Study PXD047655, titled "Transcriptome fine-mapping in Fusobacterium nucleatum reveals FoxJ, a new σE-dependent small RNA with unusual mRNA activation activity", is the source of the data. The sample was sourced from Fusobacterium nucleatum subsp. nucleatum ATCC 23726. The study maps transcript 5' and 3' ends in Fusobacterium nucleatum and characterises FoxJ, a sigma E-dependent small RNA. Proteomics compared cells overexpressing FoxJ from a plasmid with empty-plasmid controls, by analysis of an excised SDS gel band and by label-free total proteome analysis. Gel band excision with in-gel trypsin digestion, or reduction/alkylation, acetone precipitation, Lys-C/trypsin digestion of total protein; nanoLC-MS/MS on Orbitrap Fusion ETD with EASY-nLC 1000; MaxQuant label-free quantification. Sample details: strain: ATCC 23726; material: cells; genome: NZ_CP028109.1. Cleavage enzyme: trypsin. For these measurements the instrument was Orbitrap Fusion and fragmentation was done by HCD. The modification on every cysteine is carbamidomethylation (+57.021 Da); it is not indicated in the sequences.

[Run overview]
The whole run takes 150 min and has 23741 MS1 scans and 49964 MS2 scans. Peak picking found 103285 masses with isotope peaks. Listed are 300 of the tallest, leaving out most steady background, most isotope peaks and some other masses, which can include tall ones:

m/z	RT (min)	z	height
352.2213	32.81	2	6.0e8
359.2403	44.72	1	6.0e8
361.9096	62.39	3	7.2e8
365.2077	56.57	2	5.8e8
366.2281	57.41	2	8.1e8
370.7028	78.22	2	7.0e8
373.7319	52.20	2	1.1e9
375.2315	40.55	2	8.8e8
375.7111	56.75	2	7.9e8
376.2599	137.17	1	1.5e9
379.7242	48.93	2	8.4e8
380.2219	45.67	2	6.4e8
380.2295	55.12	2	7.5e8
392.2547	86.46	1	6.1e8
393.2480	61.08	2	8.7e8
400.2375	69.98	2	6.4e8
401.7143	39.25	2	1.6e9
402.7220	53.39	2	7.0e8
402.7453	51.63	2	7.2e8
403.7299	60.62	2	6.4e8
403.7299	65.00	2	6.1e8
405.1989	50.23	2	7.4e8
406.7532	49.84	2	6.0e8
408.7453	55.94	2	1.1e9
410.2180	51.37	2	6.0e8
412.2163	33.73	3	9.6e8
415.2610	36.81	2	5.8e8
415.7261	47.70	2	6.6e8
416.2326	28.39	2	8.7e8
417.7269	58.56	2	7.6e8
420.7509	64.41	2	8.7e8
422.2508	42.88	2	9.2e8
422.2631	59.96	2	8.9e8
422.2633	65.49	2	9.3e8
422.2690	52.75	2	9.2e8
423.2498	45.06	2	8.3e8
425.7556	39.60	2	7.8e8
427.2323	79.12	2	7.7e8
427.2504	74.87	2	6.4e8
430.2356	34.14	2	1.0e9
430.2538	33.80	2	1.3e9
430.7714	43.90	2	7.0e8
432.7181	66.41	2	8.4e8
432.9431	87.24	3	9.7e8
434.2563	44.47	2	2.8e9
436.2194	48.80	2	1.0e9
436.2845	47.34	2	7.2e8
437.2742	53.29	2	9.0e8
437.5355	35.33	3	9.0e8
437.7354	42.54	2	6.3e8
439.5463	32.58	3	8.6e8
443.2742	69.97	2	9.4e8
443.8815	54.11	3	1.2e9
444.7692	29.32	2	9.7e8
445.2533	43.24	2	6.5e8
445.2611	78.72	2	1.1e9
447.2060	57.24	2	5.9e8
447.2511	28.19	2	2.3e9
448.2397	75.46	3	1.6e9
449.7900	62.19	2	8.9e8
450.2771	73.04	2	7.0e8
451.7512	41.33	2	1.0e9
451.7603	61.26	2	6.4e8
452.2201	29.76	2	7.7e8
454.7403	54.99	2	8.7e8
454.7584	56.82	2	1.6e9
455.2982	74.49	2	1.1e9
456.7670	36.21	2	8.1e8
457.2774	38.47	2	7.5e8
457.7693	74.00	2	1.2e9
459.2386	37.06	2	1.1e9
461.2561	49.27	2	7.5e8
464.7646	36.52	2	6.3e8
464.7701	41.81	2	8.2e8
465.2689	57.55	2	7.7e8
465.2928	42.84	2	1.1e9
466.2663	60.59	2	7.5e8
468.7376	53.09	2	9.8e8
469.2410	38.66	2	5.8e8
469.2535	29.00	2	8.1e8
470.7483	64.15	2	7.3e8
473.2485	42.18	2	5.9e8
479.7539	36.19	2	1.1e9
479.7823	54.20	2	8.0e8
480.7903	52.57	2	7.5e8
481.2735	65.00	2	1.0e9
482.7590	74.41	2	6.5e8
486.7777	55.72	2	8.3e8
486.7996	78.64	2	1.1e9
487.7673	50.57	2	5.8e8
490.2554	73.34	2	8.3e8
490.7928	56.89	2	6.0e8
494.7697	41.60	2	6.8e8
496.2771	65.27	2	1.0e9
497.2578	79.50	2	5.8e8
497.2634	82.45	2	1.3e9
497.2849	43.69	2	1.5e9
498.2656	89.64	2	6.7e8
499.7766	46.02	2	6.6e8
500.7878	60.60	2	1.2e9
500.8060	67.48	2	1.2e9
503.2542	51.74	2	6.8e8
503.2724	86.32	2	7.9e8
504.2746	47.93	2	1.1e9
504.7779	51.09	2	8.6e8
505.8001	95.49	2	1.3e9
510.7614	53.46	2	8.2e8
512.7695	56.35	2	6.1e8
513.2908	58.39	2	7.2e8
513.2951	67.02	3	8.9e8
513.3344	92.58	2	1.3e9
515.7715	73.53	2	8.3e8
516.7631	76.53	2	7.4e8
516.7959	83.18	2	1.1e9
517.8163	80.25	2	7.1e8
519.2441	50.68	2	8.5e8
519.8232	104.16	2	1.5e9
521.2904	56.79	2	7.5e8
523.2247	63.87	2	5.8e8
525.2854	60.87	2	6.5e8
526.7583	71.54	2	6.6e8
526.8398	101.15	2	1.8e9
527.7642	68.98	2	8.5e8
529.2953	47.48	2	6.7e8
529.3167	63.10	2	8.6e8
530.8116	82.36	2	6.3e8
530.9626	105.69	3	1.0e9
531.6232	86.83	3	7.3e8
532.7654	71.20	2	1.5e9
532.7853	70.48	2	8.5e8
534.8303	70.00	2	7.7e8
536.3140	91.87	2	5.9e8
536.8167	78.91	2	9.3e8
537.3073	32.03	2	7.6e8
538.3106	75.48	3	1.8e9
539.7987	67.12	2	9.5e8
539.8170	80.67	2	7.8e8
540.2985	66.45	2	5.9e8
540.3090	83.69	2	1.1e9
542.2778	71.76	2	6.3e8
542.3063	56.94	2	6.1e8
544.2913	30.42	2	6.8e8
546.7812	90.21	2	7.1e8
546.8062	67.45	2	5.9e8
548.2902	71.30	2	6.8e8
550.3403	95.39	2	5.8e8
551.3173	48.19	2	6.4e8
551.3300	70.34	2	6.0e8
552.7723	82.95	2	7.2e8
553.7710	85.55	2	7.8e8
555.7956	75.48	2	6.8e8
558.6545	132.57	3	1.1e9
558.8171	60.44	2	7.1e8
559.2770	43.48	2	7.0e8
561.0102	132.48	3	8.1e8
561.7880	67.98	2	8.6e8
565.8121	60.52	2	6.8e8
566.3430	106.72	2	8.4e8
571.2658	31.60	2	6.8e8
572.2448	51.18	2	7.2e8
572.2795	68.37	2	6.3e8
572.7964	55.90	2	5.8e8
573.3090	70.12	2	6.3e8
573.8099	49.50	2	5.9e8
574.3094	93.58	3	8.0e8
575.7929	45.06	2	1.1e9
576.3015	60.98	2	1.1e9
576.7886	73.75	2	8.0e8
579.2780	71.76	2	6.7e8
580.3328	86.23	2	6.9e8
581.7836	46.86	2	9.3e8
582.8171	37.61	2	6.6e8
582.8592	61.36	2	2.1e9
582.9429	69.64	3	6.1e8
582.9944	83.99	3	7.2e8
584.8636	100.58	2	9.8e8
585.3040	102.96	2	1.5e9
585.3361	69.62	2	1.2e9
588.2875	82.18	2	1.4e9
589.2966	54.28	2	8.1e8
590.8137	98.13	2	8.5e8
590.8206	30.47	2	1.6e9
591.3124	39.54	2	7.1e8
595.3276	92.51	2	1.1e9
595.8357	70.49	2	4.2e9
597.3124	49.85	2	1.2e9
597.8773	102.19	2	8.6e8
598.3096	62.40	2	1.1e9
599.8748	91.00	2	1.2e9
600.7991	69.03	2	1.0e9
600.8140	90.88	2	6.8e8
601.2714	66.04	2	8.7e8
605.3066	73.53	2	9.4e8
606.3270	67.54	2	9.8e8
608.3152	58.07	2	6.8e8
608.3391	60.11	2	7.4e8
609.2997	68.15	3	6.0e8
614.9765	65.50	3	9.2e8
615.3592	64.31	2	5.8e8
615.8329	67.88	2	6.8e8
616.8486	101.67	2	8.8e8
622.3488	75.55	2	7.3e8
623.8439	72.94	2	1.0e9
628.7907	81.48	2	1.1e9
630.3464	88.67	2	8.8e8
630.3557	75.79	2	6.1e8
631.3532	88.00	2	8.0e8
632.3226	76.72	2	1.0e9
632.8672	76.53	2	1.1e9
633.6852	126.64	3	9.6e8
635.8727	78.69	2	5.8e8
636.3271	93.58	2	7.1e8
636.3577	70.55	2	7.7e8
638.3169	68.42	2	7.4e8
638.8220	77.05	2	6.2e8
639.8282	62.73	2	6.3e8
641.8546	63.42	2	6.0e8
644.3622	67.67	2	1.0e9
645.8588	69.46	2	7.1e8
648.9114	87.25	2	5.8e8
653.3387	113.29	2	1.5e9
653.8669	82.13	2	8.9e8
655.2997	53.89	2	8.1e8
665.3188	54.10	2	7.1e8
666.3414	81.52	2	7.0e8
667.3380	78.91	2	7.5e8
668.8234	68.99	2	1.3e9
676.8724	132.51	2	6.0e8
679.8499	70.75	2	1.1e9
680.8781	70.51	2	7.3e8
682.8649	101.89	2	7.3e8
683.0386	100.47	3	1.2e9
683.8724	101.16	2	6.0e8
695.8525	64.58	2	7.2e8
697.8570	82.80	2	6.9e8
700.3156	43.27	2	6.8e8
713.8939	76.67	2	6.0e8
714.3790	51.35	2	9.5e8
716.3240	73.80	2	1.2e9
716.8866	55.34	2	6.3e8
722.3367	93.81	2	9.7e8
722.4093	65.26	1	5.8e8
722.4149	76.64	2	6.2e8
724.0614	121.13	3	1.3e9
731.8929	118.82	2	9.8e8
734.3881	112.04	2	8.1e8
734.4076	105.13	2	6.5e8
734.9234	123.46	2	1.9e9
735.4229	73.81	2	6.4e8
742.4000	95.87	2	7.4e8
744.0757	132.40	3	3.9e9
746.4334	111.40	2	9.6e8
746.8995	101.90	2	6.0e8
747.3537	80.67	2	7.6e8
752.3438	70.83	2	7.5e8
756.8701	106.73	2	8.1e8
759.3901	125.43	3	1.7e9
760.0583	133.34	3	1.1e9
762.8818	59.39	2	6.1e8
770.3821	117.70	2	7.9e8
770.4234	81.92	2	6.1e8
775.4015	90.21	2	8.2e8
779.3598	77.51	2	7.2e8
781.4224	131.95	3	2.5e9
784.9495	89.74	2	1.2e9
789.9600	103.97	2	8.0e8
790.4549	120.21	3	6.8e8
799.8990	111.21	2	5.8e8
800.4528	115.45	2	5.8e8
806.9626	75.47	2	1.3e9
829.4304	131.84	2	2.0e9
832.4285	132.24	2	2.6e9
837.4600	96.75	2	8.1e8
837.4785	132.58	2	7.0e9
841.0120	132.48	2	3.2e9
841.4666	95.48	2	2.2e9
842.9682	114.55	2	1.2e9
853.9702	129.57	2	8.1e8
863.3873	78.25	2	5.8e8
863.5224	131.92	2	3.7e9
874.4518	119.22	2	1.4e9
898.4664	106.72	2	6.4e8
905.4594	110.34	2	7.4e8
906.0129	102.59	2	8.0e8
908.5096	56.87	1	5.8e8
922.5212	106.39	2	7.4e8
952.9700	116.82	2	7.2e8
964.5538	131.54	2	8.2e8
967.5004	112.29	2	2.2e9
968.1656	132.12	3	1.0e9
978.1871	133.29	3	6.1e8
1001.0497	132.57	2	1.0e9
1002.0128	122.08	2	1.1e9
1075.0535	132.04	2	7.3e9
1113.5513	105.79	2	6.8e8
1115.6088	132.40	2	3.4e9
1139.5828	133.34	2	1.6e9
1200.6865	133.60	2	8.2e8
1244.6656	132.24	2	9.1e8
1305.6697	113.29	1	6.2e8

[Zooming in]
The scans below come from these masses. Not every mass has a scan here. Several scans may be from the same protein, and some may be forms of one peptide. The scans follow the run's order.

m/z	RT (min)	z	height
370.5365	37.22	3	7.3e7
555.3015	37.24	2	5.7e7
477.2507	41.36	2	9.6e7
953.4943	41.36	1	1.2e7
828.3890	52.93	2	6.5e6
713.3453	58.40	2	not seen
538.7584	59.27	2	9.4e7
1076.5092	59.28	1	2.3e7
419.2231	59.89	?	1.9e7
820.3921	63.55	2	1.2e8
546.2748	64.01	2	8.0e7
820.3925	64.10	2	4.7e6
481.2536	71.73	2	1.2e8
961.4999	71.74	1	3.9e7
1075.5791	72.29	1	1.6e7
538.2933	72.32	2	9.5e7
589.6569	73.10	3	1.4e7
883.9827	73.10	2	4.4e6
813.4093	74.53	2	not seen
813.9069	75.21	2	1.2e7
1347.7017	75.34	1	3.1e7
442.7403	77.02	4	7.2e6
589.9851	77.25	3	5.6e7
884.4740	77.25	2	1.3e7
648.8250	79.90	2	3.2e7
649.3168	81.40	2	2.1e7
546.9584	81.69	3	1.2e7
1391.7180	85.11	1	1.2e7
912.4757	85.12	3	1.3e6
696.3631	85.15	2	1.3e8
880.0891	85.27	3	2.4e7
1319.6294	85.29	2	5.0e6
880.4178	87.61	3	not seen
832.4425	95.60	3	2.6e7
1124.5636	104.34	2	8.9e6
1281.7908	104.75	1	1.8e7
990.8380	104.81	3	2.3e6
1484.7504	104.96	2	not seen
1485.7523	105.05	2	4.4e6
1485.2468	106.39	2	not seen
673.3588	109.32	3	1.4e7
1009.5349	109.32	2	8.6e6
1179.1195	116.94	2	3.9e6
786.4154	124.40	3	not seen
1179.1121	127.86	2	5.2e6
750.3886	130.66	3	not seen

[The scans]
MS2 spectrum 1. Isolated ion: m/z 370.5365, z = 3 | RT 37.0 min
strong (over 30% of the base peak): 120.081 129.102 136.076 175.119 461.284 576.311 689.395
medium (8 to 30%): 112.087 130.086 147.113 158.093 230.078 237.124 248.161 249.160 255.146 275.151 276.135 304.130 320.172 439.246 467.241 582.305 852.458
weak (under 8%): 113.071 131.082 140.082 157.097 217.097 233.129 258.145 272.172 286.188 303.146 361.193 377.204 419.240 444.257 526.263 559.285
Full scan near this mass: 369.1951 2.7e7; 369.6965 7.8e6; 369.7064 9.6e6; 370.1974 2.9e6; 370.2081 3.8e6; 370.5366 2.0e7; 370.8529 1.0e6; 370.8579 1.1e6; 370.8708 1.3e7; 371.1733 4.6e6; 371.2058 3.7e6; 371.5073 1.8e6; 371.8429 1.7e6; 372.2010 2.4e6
Peptide candidates:
  VGTYIDSAKR (99%)
Matched peaks:
ion	m/z
R-NH3 immonium	112.087
a2	129.102
Y immonium	136.076
b2	157.097
y1-NH3	158.093
y1	175.119
b3	258.145
y2-NH3	286.188
y4-NH3	444.257
y4	461.284
y5-NH3	559.285
y5	576.311
y6	689.395
y7	852.458

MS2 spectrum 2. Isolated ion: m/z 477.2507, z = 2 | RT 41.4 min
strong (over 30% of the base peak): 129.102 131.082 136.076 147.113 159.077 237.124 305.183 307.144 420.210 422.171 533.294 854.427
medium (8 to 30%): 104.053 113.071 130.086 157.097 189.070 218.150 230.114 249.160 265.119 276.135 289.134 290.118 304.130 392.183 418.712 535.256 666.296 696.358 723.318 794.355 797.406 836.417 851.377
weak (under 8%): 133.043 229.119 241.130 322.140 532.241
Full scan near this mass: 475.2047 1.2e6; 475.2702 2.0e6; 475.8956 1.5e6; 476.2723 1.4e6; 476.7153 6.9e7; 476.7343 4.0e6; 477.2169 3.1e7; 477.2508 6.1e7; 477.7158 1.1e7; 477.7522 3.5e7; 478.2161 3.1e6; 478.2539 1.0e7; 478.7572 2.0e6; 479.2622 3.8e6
Relative to scan 1, this peptide measures about 156.10 Da lighter. The peaks in common include that scan's b2. Moved by the same mass: scan 1's y4 to 305.183 (y3 here), y5 to 420.210 (y4 here), y6 to 533.294 (y5 here), y7 to 696.358 (y6 here).
Peptide candidates:
  VGTYIDSAK (99%)
Matched peaks:
ion	m/z
a2	129.102
y1-NH3	130.086
Y immonium	136.076
y1	147.113
b2	157.097
y2	218.150
internal ID	229.119
internal TY-CO	237.124
internal TY	265.119
internal GTY-H2O	304.130
y3	305.183
internal GTY	322.140
internal YID	392.183
y8-H2O^2+	418.712
y4	420.210
y5	533.294
y6	696.358
y7	797.406
y8-H2O	836.417
y8	854.427
Probably co-isolated: TGAGMLDCK (2+), giving b2 159.077, b3 230.114, y2 307.144, y3 422.171, y4 535.256, y5 666.296, y6 723.318, y7 794.355, y8 851.377

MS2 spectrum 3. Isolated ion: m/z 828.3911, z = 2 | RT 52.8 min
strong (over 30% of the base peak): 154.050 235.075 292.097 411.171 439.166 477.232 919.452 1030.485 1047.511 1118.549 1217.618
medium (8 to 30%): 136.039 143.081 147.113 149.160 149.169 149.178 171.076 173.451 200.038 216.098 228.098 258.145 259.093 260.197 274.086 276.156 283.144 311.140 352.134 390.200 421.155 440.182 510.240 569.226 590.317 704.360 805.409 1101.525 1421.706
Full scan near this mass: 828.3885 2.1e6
Peptide candidates:
  SM[+15.9949]GFVAQNTNISNEK (99%)
Matched peaks:
ion	m/z
y1	147.113
b2-CH4SO	171.076
internal NT	216.098
b3-CH4SO	228.098
b2	235.075
y2-H2O	258.145
b3-H2O	274.086
y2	276.156
b3	292.097
internal M[+15.9949]GF	352.134
y3	390.200
a4	411.171
b4-H2O	421.155
b4	439.166
y4	477.232
y5	590.317
y6	704.360
y7	805.409
y8	919.452
y9-NH3	1030.485
y9	1047.511
y10-NH3	1101.525
y10	1118.549
y11	1217.618
y13	1421.706

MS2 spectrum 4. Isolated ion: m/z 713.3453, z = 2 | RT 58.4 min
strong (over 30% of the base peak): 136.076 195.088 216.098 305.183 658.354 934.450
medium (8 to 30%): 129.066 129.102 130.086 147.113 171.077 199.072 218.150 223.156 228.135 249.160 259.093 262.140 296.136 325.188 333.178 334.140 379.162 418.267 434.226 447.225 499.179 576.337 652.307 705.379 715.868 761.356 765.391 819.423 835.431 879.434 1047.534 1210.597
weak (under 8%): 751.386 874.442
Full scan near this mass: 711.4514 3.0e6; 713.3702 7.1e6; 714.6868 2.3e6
Peptide candidates:
  TNYLDNEGTISAK (50%)
  TNYIDNEGTISAK (50%)
Matched peaks, taking the likeliest candidate:
ion	m/z
y1-H2O	129.102
y1-NH3	130.086
Y immonium	136.076
y1	147.113
b2-NH3	199.072
b2	216.098
y2	218.150
y3	305.183
b3	379.162
y4	418.267
y6	576.337
y7	705.379
y8	819.423
y9	934.450
y10	1047.534
y11	1210.597
Probably co-isolated: HGTIENLNITADK (2+), giving b2 195.088, y2 262.140, b3 296.136, y3 333.178, y4 434.226, b6 652.307, b7 765.391, b8 879.434

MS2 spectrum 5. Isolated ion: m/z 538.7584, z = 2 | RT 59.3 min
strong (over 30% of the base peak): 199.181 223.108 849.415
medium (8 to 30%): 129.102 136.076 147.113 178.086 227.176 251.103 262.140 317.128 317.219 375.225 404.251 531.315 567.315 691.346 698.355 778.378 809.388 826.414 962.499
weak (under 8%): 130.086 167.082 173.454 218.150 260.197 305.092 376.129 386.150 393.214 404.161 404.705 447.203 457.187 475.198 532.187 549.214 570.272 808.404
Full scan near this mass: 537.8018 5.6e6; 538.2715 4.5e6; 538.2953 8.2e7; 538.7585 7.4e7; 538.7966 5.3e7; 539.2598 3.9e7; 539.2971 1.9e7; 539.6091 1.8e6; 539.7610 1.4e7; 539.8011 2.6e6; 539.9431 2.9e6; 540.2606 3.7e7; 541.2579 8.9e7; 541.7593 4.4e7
Peptide candidates:
  SYQMYSGIK (99%)
Matched peaks:
ion	m/z
y1-H2O	129.102
y1-NH3	130.086
Y immonium	136.076
y1	147.113
a2	223.108
b2	251.103
y2	260.197
y3	317.219
y4	404.251
y7-H2O^2+	404.705
y5	567.315
y6	698.355
y7-H2O	808.404
y7-NH3	809.388
y7	826.414
Probably co-isolated: ILASCGVLDK (2+), giving b2 227.176, y2 262.140, y3 375.225, y5 531.315, y6 691.346, y7 778.378, y8 849.415, y9 962.499

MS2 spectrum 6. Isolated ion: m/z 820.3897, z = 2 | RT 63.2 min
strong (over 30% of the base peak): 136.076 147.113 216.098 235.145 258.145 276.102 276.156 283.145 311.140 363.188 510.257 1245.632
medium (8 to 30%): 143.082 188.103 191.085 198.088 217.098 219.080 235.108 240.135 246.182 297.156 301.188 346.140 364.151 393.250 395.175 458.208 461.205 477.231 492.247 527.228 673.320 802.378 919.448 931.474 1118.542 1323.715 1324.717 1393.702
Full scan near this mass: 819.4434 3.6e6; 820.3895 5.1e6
Against scan 3, this peptide measures about 16.00 Da lighter. Recurring here: that scan's y1, y2, y4, y8 and y10. Moved by the same mass: scan 3's b3 to 276.102.
Peptide candidates:
  SMGFVAQNTNISNEK (99%)
Matched peaks:
ion	m/z
y1	147.113
a2	191.085
b2	219.080
y2-H2O	258.145
b3	276.102
y2	276.156
y4	477.231
y8	919.448
y10	1118.542

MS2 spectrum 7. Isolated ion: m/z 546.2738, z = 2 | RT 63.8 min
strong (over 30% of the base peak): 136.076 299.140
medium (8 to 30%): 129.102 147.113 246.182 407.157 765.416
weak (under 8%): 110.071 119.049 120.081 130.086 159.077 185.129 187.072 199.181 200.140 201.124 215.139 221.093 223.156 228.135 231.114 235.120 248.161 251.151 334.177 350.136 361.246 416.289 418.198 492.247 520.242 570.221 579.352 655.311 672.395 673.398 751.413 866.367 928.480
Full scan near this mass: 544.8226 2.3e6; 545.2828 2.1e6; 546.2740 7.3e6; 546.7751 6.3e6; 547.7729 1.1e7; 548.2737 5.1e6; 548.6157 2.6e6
Peptide candidates:
  YYGEYGIVK (99%)
Matched peaks:
ion	m/z
y1-H2O	129.102
y1-NH3	130.086
Y immonium	136.076
y1	147.113
internal GE-CO	159.077
internal GE	187.072
internal YG	221.093
y2	246.182
a2	299.140
internal YGI	334.177
internal YGE	350.136
internal GEYG	407.157
y4	416.289
y5	579.352
y7	765.416
y8	928.480

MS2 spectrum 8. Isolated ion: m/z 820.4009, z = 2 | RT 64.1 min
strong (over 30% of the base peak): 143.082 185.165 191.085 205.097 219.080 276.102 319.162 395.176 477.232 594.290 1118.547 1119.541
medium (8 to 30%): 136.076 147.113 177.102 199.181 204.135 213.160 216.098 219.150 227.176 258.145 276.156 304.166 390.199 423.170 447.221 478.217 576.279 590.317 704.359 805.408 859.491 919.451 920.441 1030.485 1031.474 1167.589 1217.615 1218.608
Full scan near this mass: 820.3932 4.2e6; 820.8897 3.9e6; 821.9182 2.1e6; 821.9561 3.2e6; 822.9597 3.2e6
Same precursor as scan 6. The peaks in common include that scan's b2, b3, y1, y2, y4, y8 and y10.
Peptide candidates:
  SMGFVAQNTNISNEK (90%)
Matched peaks:
ion	m/z
y1	147.113
internal GF-CO	177.102
a2	191.085
internal GF	205.097
internal NT	216.098
b2	219.080
y2-H2O	258.145
b3	276.102
y2	276.156
internal GFV	304.166
y3	390.199
a4	395.176
b4	423.170
y4	477.232
y5	590.317
y6	704.359
y7	805.408
y8	919.451
y9-NH3	1030.485
y10	1118.547
y10 isotope	1119.541
y11	1217.615
y11 isotope	1218.608

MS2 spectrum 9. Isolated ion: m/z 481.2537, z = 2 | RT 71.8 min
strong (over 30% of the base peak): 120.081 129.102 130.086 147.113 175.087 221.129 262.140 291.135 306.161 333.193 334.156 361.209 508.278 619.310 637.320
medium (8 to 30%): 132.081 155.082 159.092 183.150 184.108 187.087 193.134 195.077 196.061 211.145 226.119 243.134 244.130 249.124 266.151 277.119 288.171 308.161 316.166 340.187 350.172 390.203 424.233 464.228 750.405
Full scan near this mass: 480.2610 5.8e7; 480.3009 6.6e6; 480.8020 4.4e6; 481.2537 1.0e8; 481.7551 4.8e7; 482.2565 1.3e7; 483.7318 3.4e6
Peptide candidates:
  NPLEFVDK (99%)
Matched peaks:
ion	m/z
F immonium	120.081
y1-H2O	129.102
y1-NH3	130.086
y1	147.113
internal PL-CO	183.150
a2	184.108
b2-NH3	195.077
internal PL	211.145
internal LE	243.134
y2-H2O	244.130
internal EF-CO	249.124
y2	262.140
internal EF	277.119
b3-NH3	308.161
internal PLE	340.187
y3	361.209
internal LEF	390.203
y7^2+	424.233
y4	508.278
y5-H2O	619.310
y5	637.320
y6	750.405

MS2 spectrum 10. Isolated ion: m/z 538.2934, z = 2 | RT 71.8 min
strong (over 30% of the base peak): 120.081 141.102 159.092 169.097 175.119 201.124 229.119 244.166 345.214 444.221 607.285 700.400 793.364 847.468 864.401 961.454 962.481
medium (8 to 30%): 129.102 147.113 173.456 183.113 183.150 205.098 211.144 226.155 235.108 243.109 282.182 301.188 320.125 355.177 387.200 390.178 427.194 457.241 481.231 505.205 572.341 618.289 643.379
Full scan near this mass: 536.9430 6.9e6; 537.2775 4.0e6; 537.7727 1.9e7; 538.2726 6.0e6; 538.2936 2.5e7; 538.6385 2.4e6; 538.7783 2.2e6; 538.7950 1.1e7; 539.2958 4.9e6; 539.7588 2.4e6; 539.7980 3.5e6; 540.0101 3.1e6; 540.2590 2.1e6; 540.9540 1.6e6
Peptide candidates:
  IDFGANITPK (99%)
Matched peaks:
ion	m/z
F immonium	120.081
y1-H2O	129.102
y1	147.113
a2	201.124
y2-H2O	226.155
b2	229.119
internal GAN	243.109
y2	244.166
internal DFG	320.125
y3	345.214
internal FGAN	390.178
y5	572.341
b6	618.289
y6	643.379
y7	700.400
y8	847.468
Probably co-isolated: IPAWYGPDR (2+), giving y1 175.119, b2 211.144, b3 282.182, y3 387.200, y4 444.221, y5 607.285, y6 793.364, y7 864.401, y8 961.454

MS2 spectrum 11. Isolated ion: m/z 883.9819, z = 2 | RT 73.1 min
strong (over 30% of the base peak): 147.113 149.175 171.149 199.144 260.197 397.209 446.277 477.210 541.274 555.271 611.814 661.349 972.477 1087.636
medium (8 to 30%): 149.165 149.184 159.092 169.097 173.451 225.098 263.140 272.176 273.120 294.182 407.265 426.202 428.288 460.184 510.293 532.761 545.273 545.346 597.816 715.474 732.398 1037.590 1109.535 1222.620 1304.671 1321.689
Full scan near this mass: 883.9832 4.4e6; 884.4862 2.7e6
Peptide candidates:
  KTGNSELANGHLVWLK (90%)
Matched peaks:
ion	m/z
y1	147.113
W immonium	159.092
y2	260.197
internal TGN	273.120
y3	446.277
y4	545.346
b11^2+	555.271
b12^2+	611.814
b13^2+	661.349
b10	972.477
y9	1037.590
b11	1109.535
b12	1222.620
b13-NH3	1304.671
b13	1321.689

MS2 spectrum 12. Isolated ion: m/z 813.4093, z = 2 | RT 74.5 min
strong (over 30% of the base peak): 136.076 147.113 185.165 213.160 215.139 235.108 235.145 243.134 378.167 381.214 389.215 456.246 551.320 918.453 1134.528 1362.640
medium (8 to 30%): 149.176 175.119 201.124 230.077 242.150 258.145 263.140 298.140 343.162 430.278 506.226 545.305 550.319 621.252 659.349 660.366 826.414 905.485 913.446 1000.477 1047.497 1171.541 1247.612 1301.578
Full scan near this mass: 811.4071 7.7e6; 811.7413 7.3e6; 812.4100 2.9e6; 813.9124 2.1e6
Peptide candidates:
  IVIEGNSSGSMGIYAK (90%)
Matched peaks:
ion	m/z
Y immonium	136.076
y1	147.113
a2	185.165
y2-NH3	201.124
b2	213.160
y3	381.214
y5	551.320
y8	826.414
y9	913.446
y10	1000.477
y12	1171.541
Probably co-isolated: DFKDDVFVNGVNQK (2+), giving y3 389.215, b4 506.226, y5 545.305, b5 621.252, y6 659.349, y8 905.485

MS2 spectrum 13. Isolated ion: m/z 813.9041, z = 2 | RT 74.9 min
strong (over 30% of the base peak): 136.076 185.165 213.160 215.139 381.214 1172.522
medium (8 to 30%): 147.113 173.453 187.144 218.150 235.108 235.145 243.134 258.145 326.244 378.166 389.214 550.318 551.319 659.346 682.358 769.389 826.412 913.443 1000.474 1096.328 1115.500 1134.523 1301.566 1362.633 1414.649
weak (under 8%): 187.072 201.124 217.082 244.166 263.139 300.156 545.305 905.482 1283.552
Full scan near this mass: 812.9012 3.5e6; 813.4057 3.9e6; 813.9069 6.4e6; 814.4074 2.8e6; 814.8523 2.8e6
Relative to scan 12, the neutral mass is about 0.99 Da heavier. Shared peaks include that scan's b2, y1, y3, y5, y8, y9 and y10. Shifted by that mass: scan 12's y12 to 1172.522.
Peptide candidates:
  IVIEGN[+0.9840]SSGSMGIYAK (99%)
Matched peaks:
ion	m/z
Y immonium	136.076
y1	147.113
a2	185.165
internal EG	187.072
y2-NH3	201.124
b2	213.160
internal IE-CO	215.139
y2	218.150
internal YA	235.108
internal IE	243.134
internal IEG	300.156
b3	326.244
y3	381.214
y5	551.319
y6	682.358
y7	769.389
y8	826.412
y9	913.443
y10	1000.474
y11	1115.500
y12	1172.522
y13-H2O	1283.552
y13	1301.566
y14	1414.649

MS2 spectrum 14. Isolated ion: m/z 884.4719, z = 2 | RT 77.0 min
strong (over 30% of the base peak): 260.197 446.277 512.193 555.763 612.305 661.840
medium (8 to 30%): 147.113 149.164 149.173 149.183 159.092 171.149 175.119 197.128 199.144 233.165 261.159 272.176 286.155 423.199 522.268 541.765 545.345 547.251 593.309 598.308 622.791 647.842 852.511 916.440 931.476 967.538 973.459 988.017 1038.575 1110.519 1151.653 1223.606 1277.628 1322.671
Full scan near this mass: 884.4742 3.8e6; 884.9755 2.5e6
Against scan 11, this peptide measures about 0.98 Da heavier. Recurring here: that scan's y1, y2, y3 and y4. Moved by the same mass, divided by the ion's charge: that scan's b10 to 973.459, b11 to 1110.519, b11^2+ to 555.763, b12 to 1223.606, b12^2+ to 612.305.
Peptide candidates:
  KTGNSELAN[+0.9840]GHLVWLK (99%)
Matched peaks:
ion	m/z
y1	147.113
W immonium	159.092
y2	260.197
internal VW	286.155
internal N[+0.9840]GHL	423.199
y3	446.277
y4	545.345
b11-NH3^2+	547.251
b11^2+	555.763
b12^2+	612.305
b13^2+	661.840
y7	852.511
b9	916.440
y8	967.538
b10	973.459
y9	1038.575
b11	1110.519
y10	1151.653
b12	1223.606
b13	1322.671

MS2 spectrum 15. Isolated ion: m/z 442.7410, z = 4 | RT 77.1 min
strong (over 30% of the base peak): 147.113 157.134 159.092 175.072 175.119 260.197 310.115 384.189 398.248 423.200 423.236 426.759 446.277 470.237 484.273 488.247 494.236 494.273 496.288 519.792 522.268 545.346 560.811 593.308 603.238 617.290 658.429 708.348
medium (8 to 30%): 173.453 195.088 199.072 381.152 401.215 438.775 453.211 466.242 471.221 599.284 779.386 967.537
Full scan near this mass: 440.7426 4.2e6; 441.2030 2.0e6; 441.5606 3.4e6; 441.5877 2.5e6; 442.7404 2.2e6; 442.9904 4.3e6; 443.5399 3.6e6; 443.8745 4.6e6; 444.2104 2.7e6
Same neutral mass as scan 14, in a different charge state and at about the same time. Recurring here: scan 14's y1, y2, y3, y4 and y8.
Peptide candidates:
  KTGNSELAN[+0.9840]GHLVWLK (90%)
Matched peaks:
ion	m/z
y1	147.113
W immonium	159.092
internal GH	195.088
y2	260.197
internal N[+0.9840]GH	310.115
internal AN[+0.9840]GH	381.152
b4-NH3	384.189
y6^2+	398.248
b4	401.215
internal N[+0.9840]GHL	423.200
y7^2+	426.759
y3	446.277
b5-H2O	470.237
b5-NH3	471.221
y8^2+	484.273
b5	488.247
y9^2+	519.792
y4	545.346
b6-H2O	599.284
b6	617.290
y5	658.429
y8	967.537

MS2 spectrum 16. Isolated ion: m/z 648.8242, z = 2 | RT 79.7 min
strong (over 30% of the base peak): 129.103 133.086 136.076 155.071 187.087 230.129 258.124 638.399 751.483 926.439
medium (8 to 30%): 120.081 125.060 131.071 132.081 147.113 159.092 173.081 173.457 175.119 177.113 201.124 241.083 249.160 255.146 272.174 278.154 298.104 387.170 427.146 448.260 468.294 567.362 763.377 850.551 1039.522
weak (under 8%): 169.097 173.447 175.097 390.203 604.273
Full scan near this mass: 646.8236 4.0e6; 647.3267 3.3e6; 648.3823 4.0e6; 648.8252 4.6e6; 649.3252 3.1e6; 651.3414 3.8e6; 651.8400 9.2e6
Peptide candidates:
  AWIYSNNGIMK (99%)
Matched peaks:
ion	m/z
y1-H2O	129.103
Y immonium	136.076
y1	147.113
W immonium	159.092
a2	230.129
b2	258.124
y2	278.154
y4	448.260
y7	763.377
y8	926.439
y9	1039.522

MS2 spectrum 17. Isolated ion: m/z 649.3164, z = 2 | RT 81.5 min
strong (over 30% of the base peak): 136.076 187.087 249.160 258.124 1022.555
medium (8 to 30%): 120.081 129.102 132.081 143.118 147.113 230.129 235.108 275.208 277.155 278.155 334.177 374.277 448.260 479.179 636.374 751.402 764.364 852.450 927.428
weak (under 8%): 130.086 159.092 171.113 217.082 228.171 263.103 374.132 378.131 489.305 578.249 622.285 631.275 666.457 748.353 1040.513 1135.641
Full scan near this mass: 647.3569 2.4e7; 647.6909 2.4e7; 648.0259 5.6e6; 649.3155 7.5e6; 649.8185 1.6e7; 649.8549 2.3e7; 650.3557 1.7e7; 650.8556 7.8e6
Relative to scan 16, the neutral mass is about 0.98 Da heavier. Recurring here: scan 16's b2, y1, y2 and y4. Moved by the same mass: that scan's y7 to 764.364, y8 to 927.428, y9 to 1040.513.
Peptide candidates:
  AWIYSNN[+0.9840]GIMK (90%)
  AWIYSN[+0.9840]NGIMK (5%)
Matched peaks, taking the likeliest candidate:
ion	m/z
y1-H2O	129.102
y1-NH3	130.086
Y immonium	136.076
y1	147.113
W immonium	159.092
a2	230.129
b2	258.124
y2	278.155
internal SNN[+0.9840]G	374.132
y4	448.260
y7	764.364
y8	927.428
y9	1040.513

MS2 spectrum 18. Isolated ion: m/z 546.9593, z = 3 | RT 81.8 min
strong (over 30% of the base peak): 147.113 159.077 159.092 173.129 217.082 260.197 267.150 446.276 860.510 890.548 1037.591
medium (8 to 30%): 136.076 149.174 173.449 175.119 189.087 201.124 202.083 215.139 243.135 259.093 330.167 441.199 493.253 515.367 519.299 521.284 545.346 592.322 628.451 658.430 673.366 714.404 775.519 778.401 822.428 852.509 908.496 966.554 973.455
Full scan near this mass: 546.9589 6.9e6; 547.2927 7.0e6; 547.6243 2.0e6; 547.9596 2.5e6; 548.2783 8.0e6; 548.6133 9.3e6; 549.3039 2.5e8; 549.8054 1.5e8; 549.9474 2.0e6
Compared with scan 11, the neutral mass is about 128.09 Da lighter. Recurring here: that scan's y1, y2, y3, y4 and y9.
Peptide candidates:
  TGNSELANGHLVWLK (99%)
Matched peaks:
ion	m/z
y1	147.113
b2	159.077
W immonium	159.092
y2	260.197
internal SEL	330.167
y3	446.276
y9^2+	519.299
y4	545.346
y5	658.430
y7	852.509
y8	966.554
y9	1037.591

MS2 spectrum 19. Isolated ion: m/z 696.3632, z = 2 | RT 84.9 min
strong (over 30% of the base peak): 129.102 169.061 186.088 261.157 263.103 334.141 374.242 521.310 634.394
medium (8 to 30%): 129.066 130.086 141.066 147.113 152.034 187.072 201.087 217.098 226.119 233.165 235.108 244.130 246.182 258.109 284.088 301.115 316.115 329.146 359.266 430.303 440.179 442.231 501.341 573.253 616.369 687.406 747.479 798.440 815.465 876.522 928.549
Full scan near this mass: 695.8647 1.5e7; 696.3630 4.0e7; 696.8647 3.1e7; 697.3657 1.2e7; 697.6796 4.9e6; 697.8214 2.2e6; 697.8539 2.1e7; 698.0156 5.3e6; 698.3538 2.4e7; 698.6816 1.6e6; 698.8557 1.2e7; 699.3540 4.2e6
Peptide candidates:
  GQDNTELLFINK (99%)
Matched peaks:
ion	m/z
y1-H2O	129.102
y1-NH3	130.086
y1	147.113
b2-NH3	169.061
b2	186.088
y2-NH3	244.130
y2	261.157
b3-NH3	284.088
b3	301.115
y3	374.242
y4	521.310
y5	634.394
y6	747.479
y7	876.522

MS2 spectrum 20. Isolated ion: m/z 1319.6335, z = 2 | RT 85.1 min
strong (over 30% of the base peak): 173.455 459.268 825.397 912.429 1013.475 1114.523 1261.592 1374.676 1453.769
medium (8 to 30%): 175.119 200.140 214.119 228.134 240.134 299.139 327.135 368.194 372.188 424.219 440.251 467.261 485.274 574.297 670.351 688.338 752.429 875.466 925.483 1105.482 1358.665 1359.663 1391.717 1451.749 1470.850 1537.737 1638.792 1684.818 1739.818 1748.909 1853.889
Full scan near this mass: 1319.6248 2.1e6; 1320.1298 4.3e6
Peptide candidates:
  GTVNLNADNTTYLFTTSHNDGNLR (99%)
Matched peaks:
ion	m/z
y1	175.119
internal NL-CO	200.140
internal VN	214.119
internal NL	228.134
b3-H2O	240.134
b4	372.188
y4	459.268
b5-H2O	467.261
b5	485.274
y5	574.297
b7	670.351
y6	688.338
y7	825.397
y8	912.429
y9	1013.475
y10	1114.523
y11	1261.592
b13-H2O	1359.663
y12	1374.676
y13	1537.737
y14	1638.792
y16	1853.889

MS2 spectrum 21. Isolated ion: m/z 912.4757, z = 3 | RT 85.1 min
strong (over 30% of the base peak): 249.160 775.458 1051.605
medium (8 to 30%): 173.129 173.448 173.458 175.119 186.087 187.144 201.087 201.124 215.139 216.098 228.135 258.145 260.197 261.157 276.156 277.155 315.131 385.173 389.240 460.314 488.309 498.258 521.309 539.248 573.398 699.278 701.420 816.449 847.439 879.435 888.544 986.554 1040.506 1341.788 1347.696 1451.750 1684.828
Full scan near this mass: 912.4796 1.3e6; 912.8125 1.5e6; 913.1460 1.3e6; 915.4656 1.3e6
Peptide candidates:
  LRSYQM[+15.9949]YSGIKGQDNTELLFINK with an M+1 precursor (45%)
  AGVDIVTVDSAHGHSQGVINM[+15.9949]IKEIK with an M+1 precursor (5%)
Matched peaks, taking the likeliest candidate:
ion	m/z
y2	261.157
y4	521.309
b15^2+	879.435

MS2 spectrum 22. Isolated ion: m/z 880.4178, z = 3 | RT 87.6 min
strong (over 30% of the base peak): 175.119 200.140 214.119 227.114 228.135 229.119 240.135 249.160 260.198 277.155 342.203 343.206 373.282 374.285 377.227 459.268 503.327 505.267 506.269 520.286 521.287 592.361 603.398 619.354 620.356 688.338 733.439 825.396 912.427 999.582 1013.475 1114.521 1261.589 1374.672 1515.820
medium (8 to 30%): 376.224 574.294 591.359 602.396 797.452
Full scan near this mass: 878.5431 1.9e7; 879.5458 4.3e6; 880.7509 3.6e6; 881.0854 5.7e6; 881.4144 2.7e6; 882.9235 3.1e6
Peptide candidates:
  GTVNLN[+0.9840]ADNTTYLFTTSHNDGNLR (30%)
  GTVN[+0.9840]LNADNTTYLFTTSHNDGNLR (25%)
  GTVNLNADN[+0.9840]TTYLFTTSHNDGNLR (20%)
  GTVNLNADNTTYLFTTSHNDGNLR with an M+1 precursor (10%)
Matched peaks, taking the likeliest candidate:
ion	m/z
y1	175.119
b3-H2O	240.135
y4	459.268
y5	574.294
y6	688.338
y7	825.396
y8	912.427
y9	1013.475
y10	1114.521
y11	1261.589
y12	1374.672

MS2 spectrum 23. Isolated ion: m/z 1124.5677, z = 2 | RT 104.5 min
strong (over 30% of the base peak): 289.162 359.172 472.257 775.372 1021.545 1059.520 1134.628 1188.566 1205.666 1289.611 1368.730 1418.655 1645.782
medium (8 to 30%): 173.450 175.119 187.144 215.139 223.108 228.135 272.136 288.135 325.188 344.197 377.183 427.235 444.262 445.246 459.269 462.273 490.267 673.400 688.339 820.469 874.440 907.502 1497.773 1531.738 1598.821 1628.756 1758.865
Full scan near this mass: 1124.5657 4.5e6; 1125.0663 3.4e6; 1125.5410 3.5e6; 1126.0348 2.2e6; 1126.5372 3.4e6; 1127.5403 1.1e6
Peptide candidates:
  AGFTLINLETEGQVSGNLDNR (99%)
Matched peaks:
ion	m/z
y1	175.119
internal TL-CO	187.144
internal TL	215.139
internal IN	228.135
y2-NH3	272.136
y2	289.162
b4-H2O	359.172
b4	377.183
a5	462.273
b5-H2O	472.257
b5	490.267
y6	688.339
y7	775.372
y8	874.440
y10	1059.520
y11	1188.566
y12	1289.611
y13	1418.655
y14	1531.738
y15-NH3	1628.756
y15	1645.782
y16	1758.865
Probably co-isolated: TASYNDTEYALNSFTLGGGIR (2+), giving y5 459.269, y7 673.400, y8 820.469, y9 907.502, y10 1021.545, y11 1134.628, y12 1205.666, y13 1368.730, y14 1497.773, y15 1598.821

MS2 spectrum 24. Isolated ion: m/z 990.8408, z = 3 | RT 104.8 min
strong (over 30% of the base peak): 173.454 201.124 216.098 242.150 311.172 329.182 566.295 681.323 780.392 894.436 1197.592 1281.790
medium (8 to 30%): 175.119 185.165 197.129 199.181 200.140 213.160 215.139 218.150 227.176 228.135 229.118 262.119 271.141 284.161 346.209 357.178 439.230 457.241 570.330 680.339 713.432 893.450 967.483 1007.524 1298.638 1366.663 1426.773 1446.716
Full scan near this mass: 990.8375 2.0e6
Peptide candidates:
  GAISQISLTAGTFNIESGNTINVN[+0.9840]GYQAK with an M+1 precursor (90%)
Matched peaks:
ion	m/z
internal LT-H2O	197.129
y2-H2O	200.140
y2-NH3	201.124
internal LT	215.139
internal SQ	216.098
y2	218.150
internal NI	228.135
b3	242.150
internal FN	262.119
b4-H2O	311.172
b4	329.182
y3	346.209
internal NIE	357.178
b5-H2O	439.230
b5	457.241
y5	566.295
b6	570.330
y6	681.323
y7	780.392
y8	894.436
y9	1007.524
y13	1366.663

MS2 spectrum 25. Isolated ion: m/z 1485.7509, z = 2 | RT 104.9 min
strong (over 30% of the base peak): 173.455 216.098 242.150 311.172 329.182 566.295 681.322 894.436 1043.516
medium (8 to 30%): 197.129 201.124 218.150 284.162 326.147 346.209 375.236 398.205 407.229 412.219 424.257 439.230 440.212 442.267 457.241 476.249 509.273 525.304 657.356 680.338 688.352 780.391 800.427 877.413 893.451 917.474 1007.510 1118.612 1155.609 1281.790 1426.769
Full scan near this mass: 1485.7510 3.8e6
Peptide candidates:
  GAISQISLTAGTFNIESGNTINVN[+0.9840]GYQAK with an M+1 precursor (90%)
Matched peaks:
ion	m/z
y2-NH3	201.124
internal SQ	216.098
y2	218.150
b3	242.150
b4-H2O	311.172
b4	329.182
y3	346.209
b5-H2O	439.230
b5-NH3	440.212
internal ISQI	442.267
b5	457.241
internal TFNI	476.249
y4	509.273
y5	566.295
b7	657.356
y6	681.322
y7	780.391
y8-NH3	877.413
y8	894.436
y9	1007.510

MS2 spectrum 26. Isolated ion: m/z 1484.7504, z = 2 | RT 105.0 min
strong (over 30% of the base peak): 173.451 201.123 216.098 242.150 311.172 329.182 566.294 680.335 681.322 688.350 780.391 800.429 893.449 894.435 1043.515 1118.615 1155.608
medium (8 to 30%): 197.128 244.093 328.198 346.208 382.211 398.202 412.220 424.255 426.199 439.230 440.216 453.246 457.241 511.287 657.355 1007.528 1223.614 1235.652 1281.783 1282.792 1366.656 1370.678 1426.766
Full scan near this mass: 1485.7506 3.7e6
Peptide candidates:
  GAISQISLTAGTFNIESGNTINVNGYQAK (90%)
Matched peaks:
ion	m/z
y2-NH3	201.123
b3	242.150
b4-H2O	311.172
y3-H2O	328.198
b4	329.182
y3	346.208
b5-H2O	439.230
b5-NH3	440.216
b5	457.241
y5	566.294
b7	657.355
y6	680.335
y8	893.449

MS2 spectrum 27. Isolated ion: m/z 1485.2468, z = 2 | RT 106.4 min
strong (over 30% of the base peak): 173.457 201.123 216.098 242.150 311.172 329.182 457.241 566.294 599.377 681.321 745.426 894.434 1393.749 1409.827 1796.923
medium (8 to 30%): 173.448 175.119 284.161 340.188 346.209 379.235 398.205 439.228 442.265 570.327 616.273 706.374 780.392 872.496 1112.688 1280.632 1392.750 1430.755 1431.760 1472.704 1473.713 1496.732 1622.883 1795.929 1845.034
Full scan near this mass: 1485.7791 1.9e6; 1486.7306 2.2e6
Against scan 26, the neutral mass is about 0.99 Da heavier. The peaks in common include scan 26's b3, b4, b5, y3 and y5. Shifted by that mass: that scan's y6 to 681.321, y8 to 894.434.
Peptide candidates:
  GAISQISLTAGTFNIESGNTINVN[+0.9840]GYQAK (90%)
Matched peaks:
ion	m/z
y2-NH3	201.123
internal SQ	216.098
b3	242.150
b4-H2O	311.172
b4	329.182
y3	346.209
b5-H2O	439.228
internal ISQI	442.265
b5	457.241
y5	566.294
b6	570.327
y6	681.321
y7	780.392
y8	894.434

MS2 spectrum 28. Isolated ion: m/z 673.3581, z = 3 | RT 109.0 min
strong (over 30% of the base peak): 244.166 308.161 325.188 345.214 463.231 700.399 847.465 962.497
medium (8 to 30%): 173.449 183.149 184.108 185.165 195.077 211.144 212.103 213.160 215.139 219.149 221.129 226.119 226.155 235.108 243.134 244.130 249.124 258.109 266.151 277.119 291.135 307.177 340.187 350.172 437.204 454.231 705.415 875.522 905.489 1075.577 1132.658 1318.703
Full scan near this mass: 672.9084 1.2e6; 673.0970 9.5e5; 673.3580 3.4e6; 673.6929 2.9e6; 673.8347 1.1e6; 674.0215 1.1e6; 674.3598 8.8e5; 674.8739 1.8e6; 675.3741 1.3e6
Compared with scan 10, this peptide measures about 942.48 Da heavier. Shared peaks include that scan's y2, y3, y7 and y8.
Peptide candidates:
  NPLEFVDKIDFGANITPK (99%)
Matched peaks:
ion	m/z
internal PL-CO	183.149
a2	184.108
b2-NH3	195.077
internal PL	211.144
b2	212.103
internal IT	215.139
y2-H2O	226.155
internal LE	243.134
internal DK	244.130
y2	244.166
internal EF-CO	249.124
internal EF	277.119
b3-H2O	307.177
b3-NH3	308.161
b3	325.188
internal PLE	340.187
y3	345.214
b4-NH3	437.204
b4	454.231
y7	700.399
y8	847.465
y9	962.497
y10	1075.577
y12	1318.703

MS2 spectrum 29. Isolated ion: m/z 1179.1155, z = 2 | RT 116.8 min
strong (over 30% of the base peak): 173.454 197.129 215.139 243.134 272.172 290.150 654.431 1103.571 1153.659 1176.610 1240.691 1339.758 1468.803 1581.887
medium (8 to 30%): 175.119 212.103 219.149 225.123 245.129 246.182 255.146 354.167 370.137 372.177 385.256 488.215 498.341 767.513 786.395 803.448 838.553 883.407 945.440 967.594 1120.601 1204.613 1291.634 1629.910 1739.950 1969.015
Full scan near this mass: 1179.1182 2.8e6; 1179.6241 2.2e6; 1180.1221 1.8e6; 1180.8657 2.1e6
Peptide candidates:
  AAFVNDGTIEVSGEEAIGVILPR (90%)
Matched peaks:
ion	m/z
y1	175.119
internal TI-H2O	197.129
internal TI	215.139
internal IE-H2O	225.123
internal IE	243.134
y2-NH3	255.146
y2	272.172
b3	290.150
y3	385.256
y4	498.341
y6	654.431
y7	767.513
y8	838.553
y9	967.594
y11	1153.659
y12	1240.691
y13	1339.758
y14	1468.803
y15	1581.887
y17	1739.950
y19	1969.015

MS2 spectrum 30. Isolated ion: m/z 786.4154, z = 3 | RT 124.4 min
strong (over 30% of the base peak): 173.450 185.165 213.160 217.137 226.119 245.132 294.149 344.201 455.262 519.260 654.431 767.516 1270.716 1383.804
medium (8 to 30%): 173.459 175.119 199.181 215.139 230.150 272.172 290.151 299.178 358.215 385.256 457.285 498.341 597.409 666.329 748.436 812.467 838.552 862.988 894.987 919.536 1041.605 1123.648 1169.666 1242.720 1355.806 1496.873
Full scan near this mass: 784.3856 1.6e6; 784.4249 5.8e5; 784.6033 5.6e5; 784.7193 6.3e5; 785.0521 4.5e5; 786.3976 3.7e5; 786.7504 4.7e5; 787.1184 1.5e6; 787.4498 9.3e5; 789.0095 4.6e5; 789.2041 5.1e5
The same neutral mass as scan 29, at another charge, but 8 min later. Shared peaks include that scan's b3, y1, y2, y3, y4, y6, y7 and y8.
Peptide candidates:
  AAFVNDGTIEVSGEEAIGVILPR (90%)
Matched peaks:
ion	m/z
y1	175.119
y2	272.172
b3	290.151
y3	385.256
y4	498.341
y5	597.409
y6	654.431
y7	767.516
y8	838.552

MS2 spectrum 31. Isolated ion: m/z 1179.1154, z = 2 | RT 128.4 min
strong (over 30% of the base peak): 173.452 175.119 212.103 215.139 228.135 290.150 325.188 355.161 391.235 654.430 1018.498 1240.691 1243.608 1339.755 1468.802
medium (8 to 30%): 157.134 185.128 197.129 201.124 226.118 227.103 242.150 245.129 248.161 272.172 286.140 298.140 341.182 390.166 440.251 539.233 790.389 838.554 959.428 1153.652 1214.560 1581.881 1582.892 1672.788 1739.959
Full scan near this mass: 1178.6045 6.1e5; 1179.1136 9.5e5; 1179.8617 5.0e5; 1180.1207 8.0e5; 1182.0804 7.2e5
The same precursor as scan 29, but 12 min later. Shared peaks include scan 29's y6, y8, y11, y12, y13, y14, y15 and y17.
Peptide candidates:
  AAFVNDGTIEVSGEEAIGVILPR (90%)
Matched peaks:
ion	m/z
internal AI-CO	157.134
y1	175.119
internal AI	185.128
internal TI-H2O	197.129
internal TI	215.139
internal AIG	242.150
y2	272.172
b3	290.150
y6	654.430
y8	838.554
y11	1153.652
y12	1240.691
b13-H2O	1243.608
y13	1339.755
y14	1468.802
y15	1581.881
y15 isotope	1582.892
y17	1739.959

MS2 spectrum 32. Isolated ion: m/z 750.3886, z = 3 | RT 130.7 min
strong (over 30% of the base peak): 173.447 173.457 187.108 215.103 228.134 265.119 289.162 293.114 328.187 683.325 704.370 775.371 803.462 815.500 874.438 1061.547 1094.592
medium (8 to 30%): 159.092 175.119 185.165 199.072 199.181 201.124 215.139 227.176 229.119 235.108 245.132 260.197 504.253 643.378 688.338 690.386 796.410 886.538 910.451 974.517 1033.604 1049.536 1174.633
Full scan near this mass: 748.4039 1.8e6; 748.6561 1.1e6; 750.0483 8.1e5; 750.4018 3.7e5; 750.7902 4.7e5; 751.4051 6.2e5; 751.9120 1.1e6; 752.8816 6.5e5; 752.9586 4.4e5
Peptide candidates:
  AGFTLINLETEGQVSGNLDNR with an M+1 precursor (80%)
  AGFTLIN[+0.9840]LETEGQVSGNLDNR (5%)
Matched peaks, taking the likeliest candidate:
ion	m/z
y1	175.119
y2	289.162
y6	688.338
y7	775.371
y8	874.438

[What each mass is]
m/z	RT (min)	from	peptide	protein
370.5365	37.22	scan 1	VGTYIDSAKR	Outer membrane autotransporter barrel domain protein (D5REK4)
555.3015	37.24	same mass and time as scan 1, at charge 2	VGTYIDSAKR	Outer membrane autotransporter barrel domain protein (D5REK4)
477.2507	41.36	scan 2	VGTYIDSAK	Outer membrane autotransporter barrel domain protein (D5REK4)
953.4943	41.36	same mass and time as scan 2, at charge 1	VGTYIDSAK	Outer membrane autotransporter barrel domain protein (D5REK4)
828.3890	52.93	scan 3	SM[+15.9949]GFVAQNTNISNEK	Outer membrane autotransporter barrel domain protein (D5REK4)
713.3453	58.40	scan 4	TNYLDNEGTISAK (I or L uncertain)	Outer membrane autotransporter barrel domain protein (D5REK4)
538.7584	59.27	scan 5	SYQMYSGIK	Outer membrane autotransporter barrel domain protein (D5REK4)
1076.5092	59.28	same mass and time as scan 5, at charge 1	SYQMYSGIK	Outer membrane autotransporter barrel domain protein (D5REK4)
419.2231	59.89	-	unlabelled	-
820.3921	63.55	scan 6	SMGFVAQNTNISNEK	Outer membrane autotransporter barrel domain protein (D5REK4)
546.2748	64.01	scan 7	YYGEYGIVK	Outer membrane autotransporter barrel domain protein (D5REK4)
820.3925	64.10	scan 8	SMGFVAQNTNISNEK	Outer membrane autotransporter barrel domain protein (D5REK4)
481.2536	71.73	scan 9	NPLEFVDK	Outer membrane autotransporter barrel domain protein (D5REK4)
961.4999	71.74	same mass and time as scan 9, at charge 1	NPLEFVDK	Outer membrane autotransporter barrel domain protein (D5REK4)
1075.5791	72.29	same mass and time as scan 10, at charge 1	IDFGANITPK	Outer membrane autotransporter barrel domain protein (D5REK4)
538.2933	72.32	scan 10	IDFGANITPK	Outer membrane autotransporter barrel domain protein (D5REK4)
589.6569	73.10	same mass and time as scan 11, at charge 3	KTGNSELANGHLVWLK	Outer membrane autotransporter barrel domain protein (D5REK4)
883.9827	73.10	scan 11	KTGNSELANGHLVWLK	Outer membrane autotransporter barrel domain protein (D5REK4)
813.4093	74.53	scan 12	IVIEGNSSGSMGIYAK	Outer membrane autotransporter barrel domain protein (D5REK4)
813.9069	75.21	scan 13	IVIEGN[+0.9840]SSGSMGIYAK	Outer membrane autotransporter barrel domain protein (D5REK4)
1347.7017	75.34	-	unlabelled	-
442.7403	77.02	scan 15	KTGNSELAN[+0.9840]GHLVWLK	Outer membrane autotransporter barrel domain protein (D5REK4)
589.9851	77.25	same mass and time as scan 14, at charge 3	KTGNSELAN[+0.9840]GHLVWLK	Outer membrane autotransporter barrel domain protein (D5REK4)
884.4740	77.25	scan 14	KTGNSELAN[+0.9840]GHLVWLK	Outer membrane autotransporter barrel domain protein (D5REK4)
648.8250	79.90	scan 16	AWIYSNNGIMK	Outer membrane autotransporter barrel domain protein (D5REK4)
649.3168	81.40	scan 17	AWIYSNN[+0.9840]GIMK (site uncertain)	Outer membrane autotransporter barrel domain protein (D5REK4)
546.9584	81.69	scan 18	TGNSELANGHLVWLK	Outer membrane autotransporter barrel domain protein (D5REK4)
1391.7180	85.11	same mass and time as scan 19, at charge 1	GQDNTELLFINK	Outer membrane autotransporter barrel domain protein (D5REK4)
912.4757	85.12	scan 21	LRSYQM[+15.9949]YSGIKGQDNTELLFINK with an M+1 precursor (only a guess)	Outer membrane autotransporter barrel domain protein (D5REK4), if the peptide is right
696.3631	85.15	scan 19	GQDNTELLFINK	Outer membrane autotransporter barrel domain protein (D5REK4)
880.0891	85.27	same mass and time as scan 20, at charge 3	GTVNLNADNTTYLFTTSHNDGNLR	Outer membrane autotransporter barrel domain protein (D5REK4)
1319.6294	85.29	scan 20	GTVNLNADNTTYLFTTSHNDGNLR	Outer membrane autotransporter barrel domain protein (D5REK4)
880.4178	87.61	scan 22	GTVNLN[+0.9840]ADNTTYLFTTSHNDGNLR (modification uncertain)	Outer membrane autotransporter barrel domain protein (D5REK4)
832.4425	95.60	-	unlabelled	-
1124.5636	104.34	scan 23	AGFTLINLETEGQVSGNLDNR	Outer membrane autotransporter barrel domain protein (D5REK4)
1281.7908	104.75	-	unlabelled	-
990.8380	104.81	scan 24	GAISQISLTAGTFNIESGNTINVN[+0.9840]GYQAK with an M+1 precursor	Outer membrane autotransporter barrel domain protein (D5REK4)
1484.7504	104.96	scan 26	GAISQISLTAGTFNIESGNTINVNGYQAK	Outer membrane autotransporter barrel domain protein (D5REK4)
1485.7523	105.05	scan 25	GAISQISLTAGTFNIESGNTINVN[+0.9840]GYQAK with an M+1 precursor	Outer membrane autotransporter barrel domain protein (D5REK4)
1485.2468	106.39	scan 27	GAISQISLTAGTFNIESGNTINVN[+0.9840]GYQAK	Outer membrane autotransporter barrel domain protein (D5REK4)
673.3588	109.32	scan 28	NPLEFVDKIDFGANITPK	Outer membrane autotransporter barrel domain protein (D5REK4)
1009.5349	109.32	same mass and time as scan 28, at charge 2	NPLEFVDKIDFGANITPK	Outer membrane autotransporter barrel domain protein (D5REK4)
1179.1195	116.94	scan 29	AAFVNDGTIEVSGEEAIGVILPR	Outer membrane autotransporter barrel domain protein (D5REK4)
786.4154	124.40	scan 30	AAFVNDGTIEVSGEEAIGVILPR	Outer membrane autotransporter barrel domain protein (D5REK4)
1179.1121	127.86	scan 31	AAFVNDGTIEVSGEEAIGVILPR	Outer membrane autotransporter barrel domain protein (D5REK4)
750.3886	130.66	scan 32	AGFTLINLETEGQVSGNLDNR with an M+1 precursor (uncertain)	Outer membrane autotransporter barrel domain protein (D5REK4)

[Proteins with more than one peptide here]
- Scans 1, 2, 3, 4, 5, 6, 7, 8, 9, 10, 11, 12, 13, 14, 15, 16, 17, 18, 19, 20, 22, 23, 24, 25, 26, 27, 28, 29, 30, 31 and 32: 18 peptides of Outer membrane autotransporter barrel domain protein (HMPREF0397_1639, D5REK4). These scans cover residues 144-170, 319-347, 393-423, 428-485, 503-513, 534-572, 582-596 and 627-642 of its 3461 residues. Scan 21 may belong here too.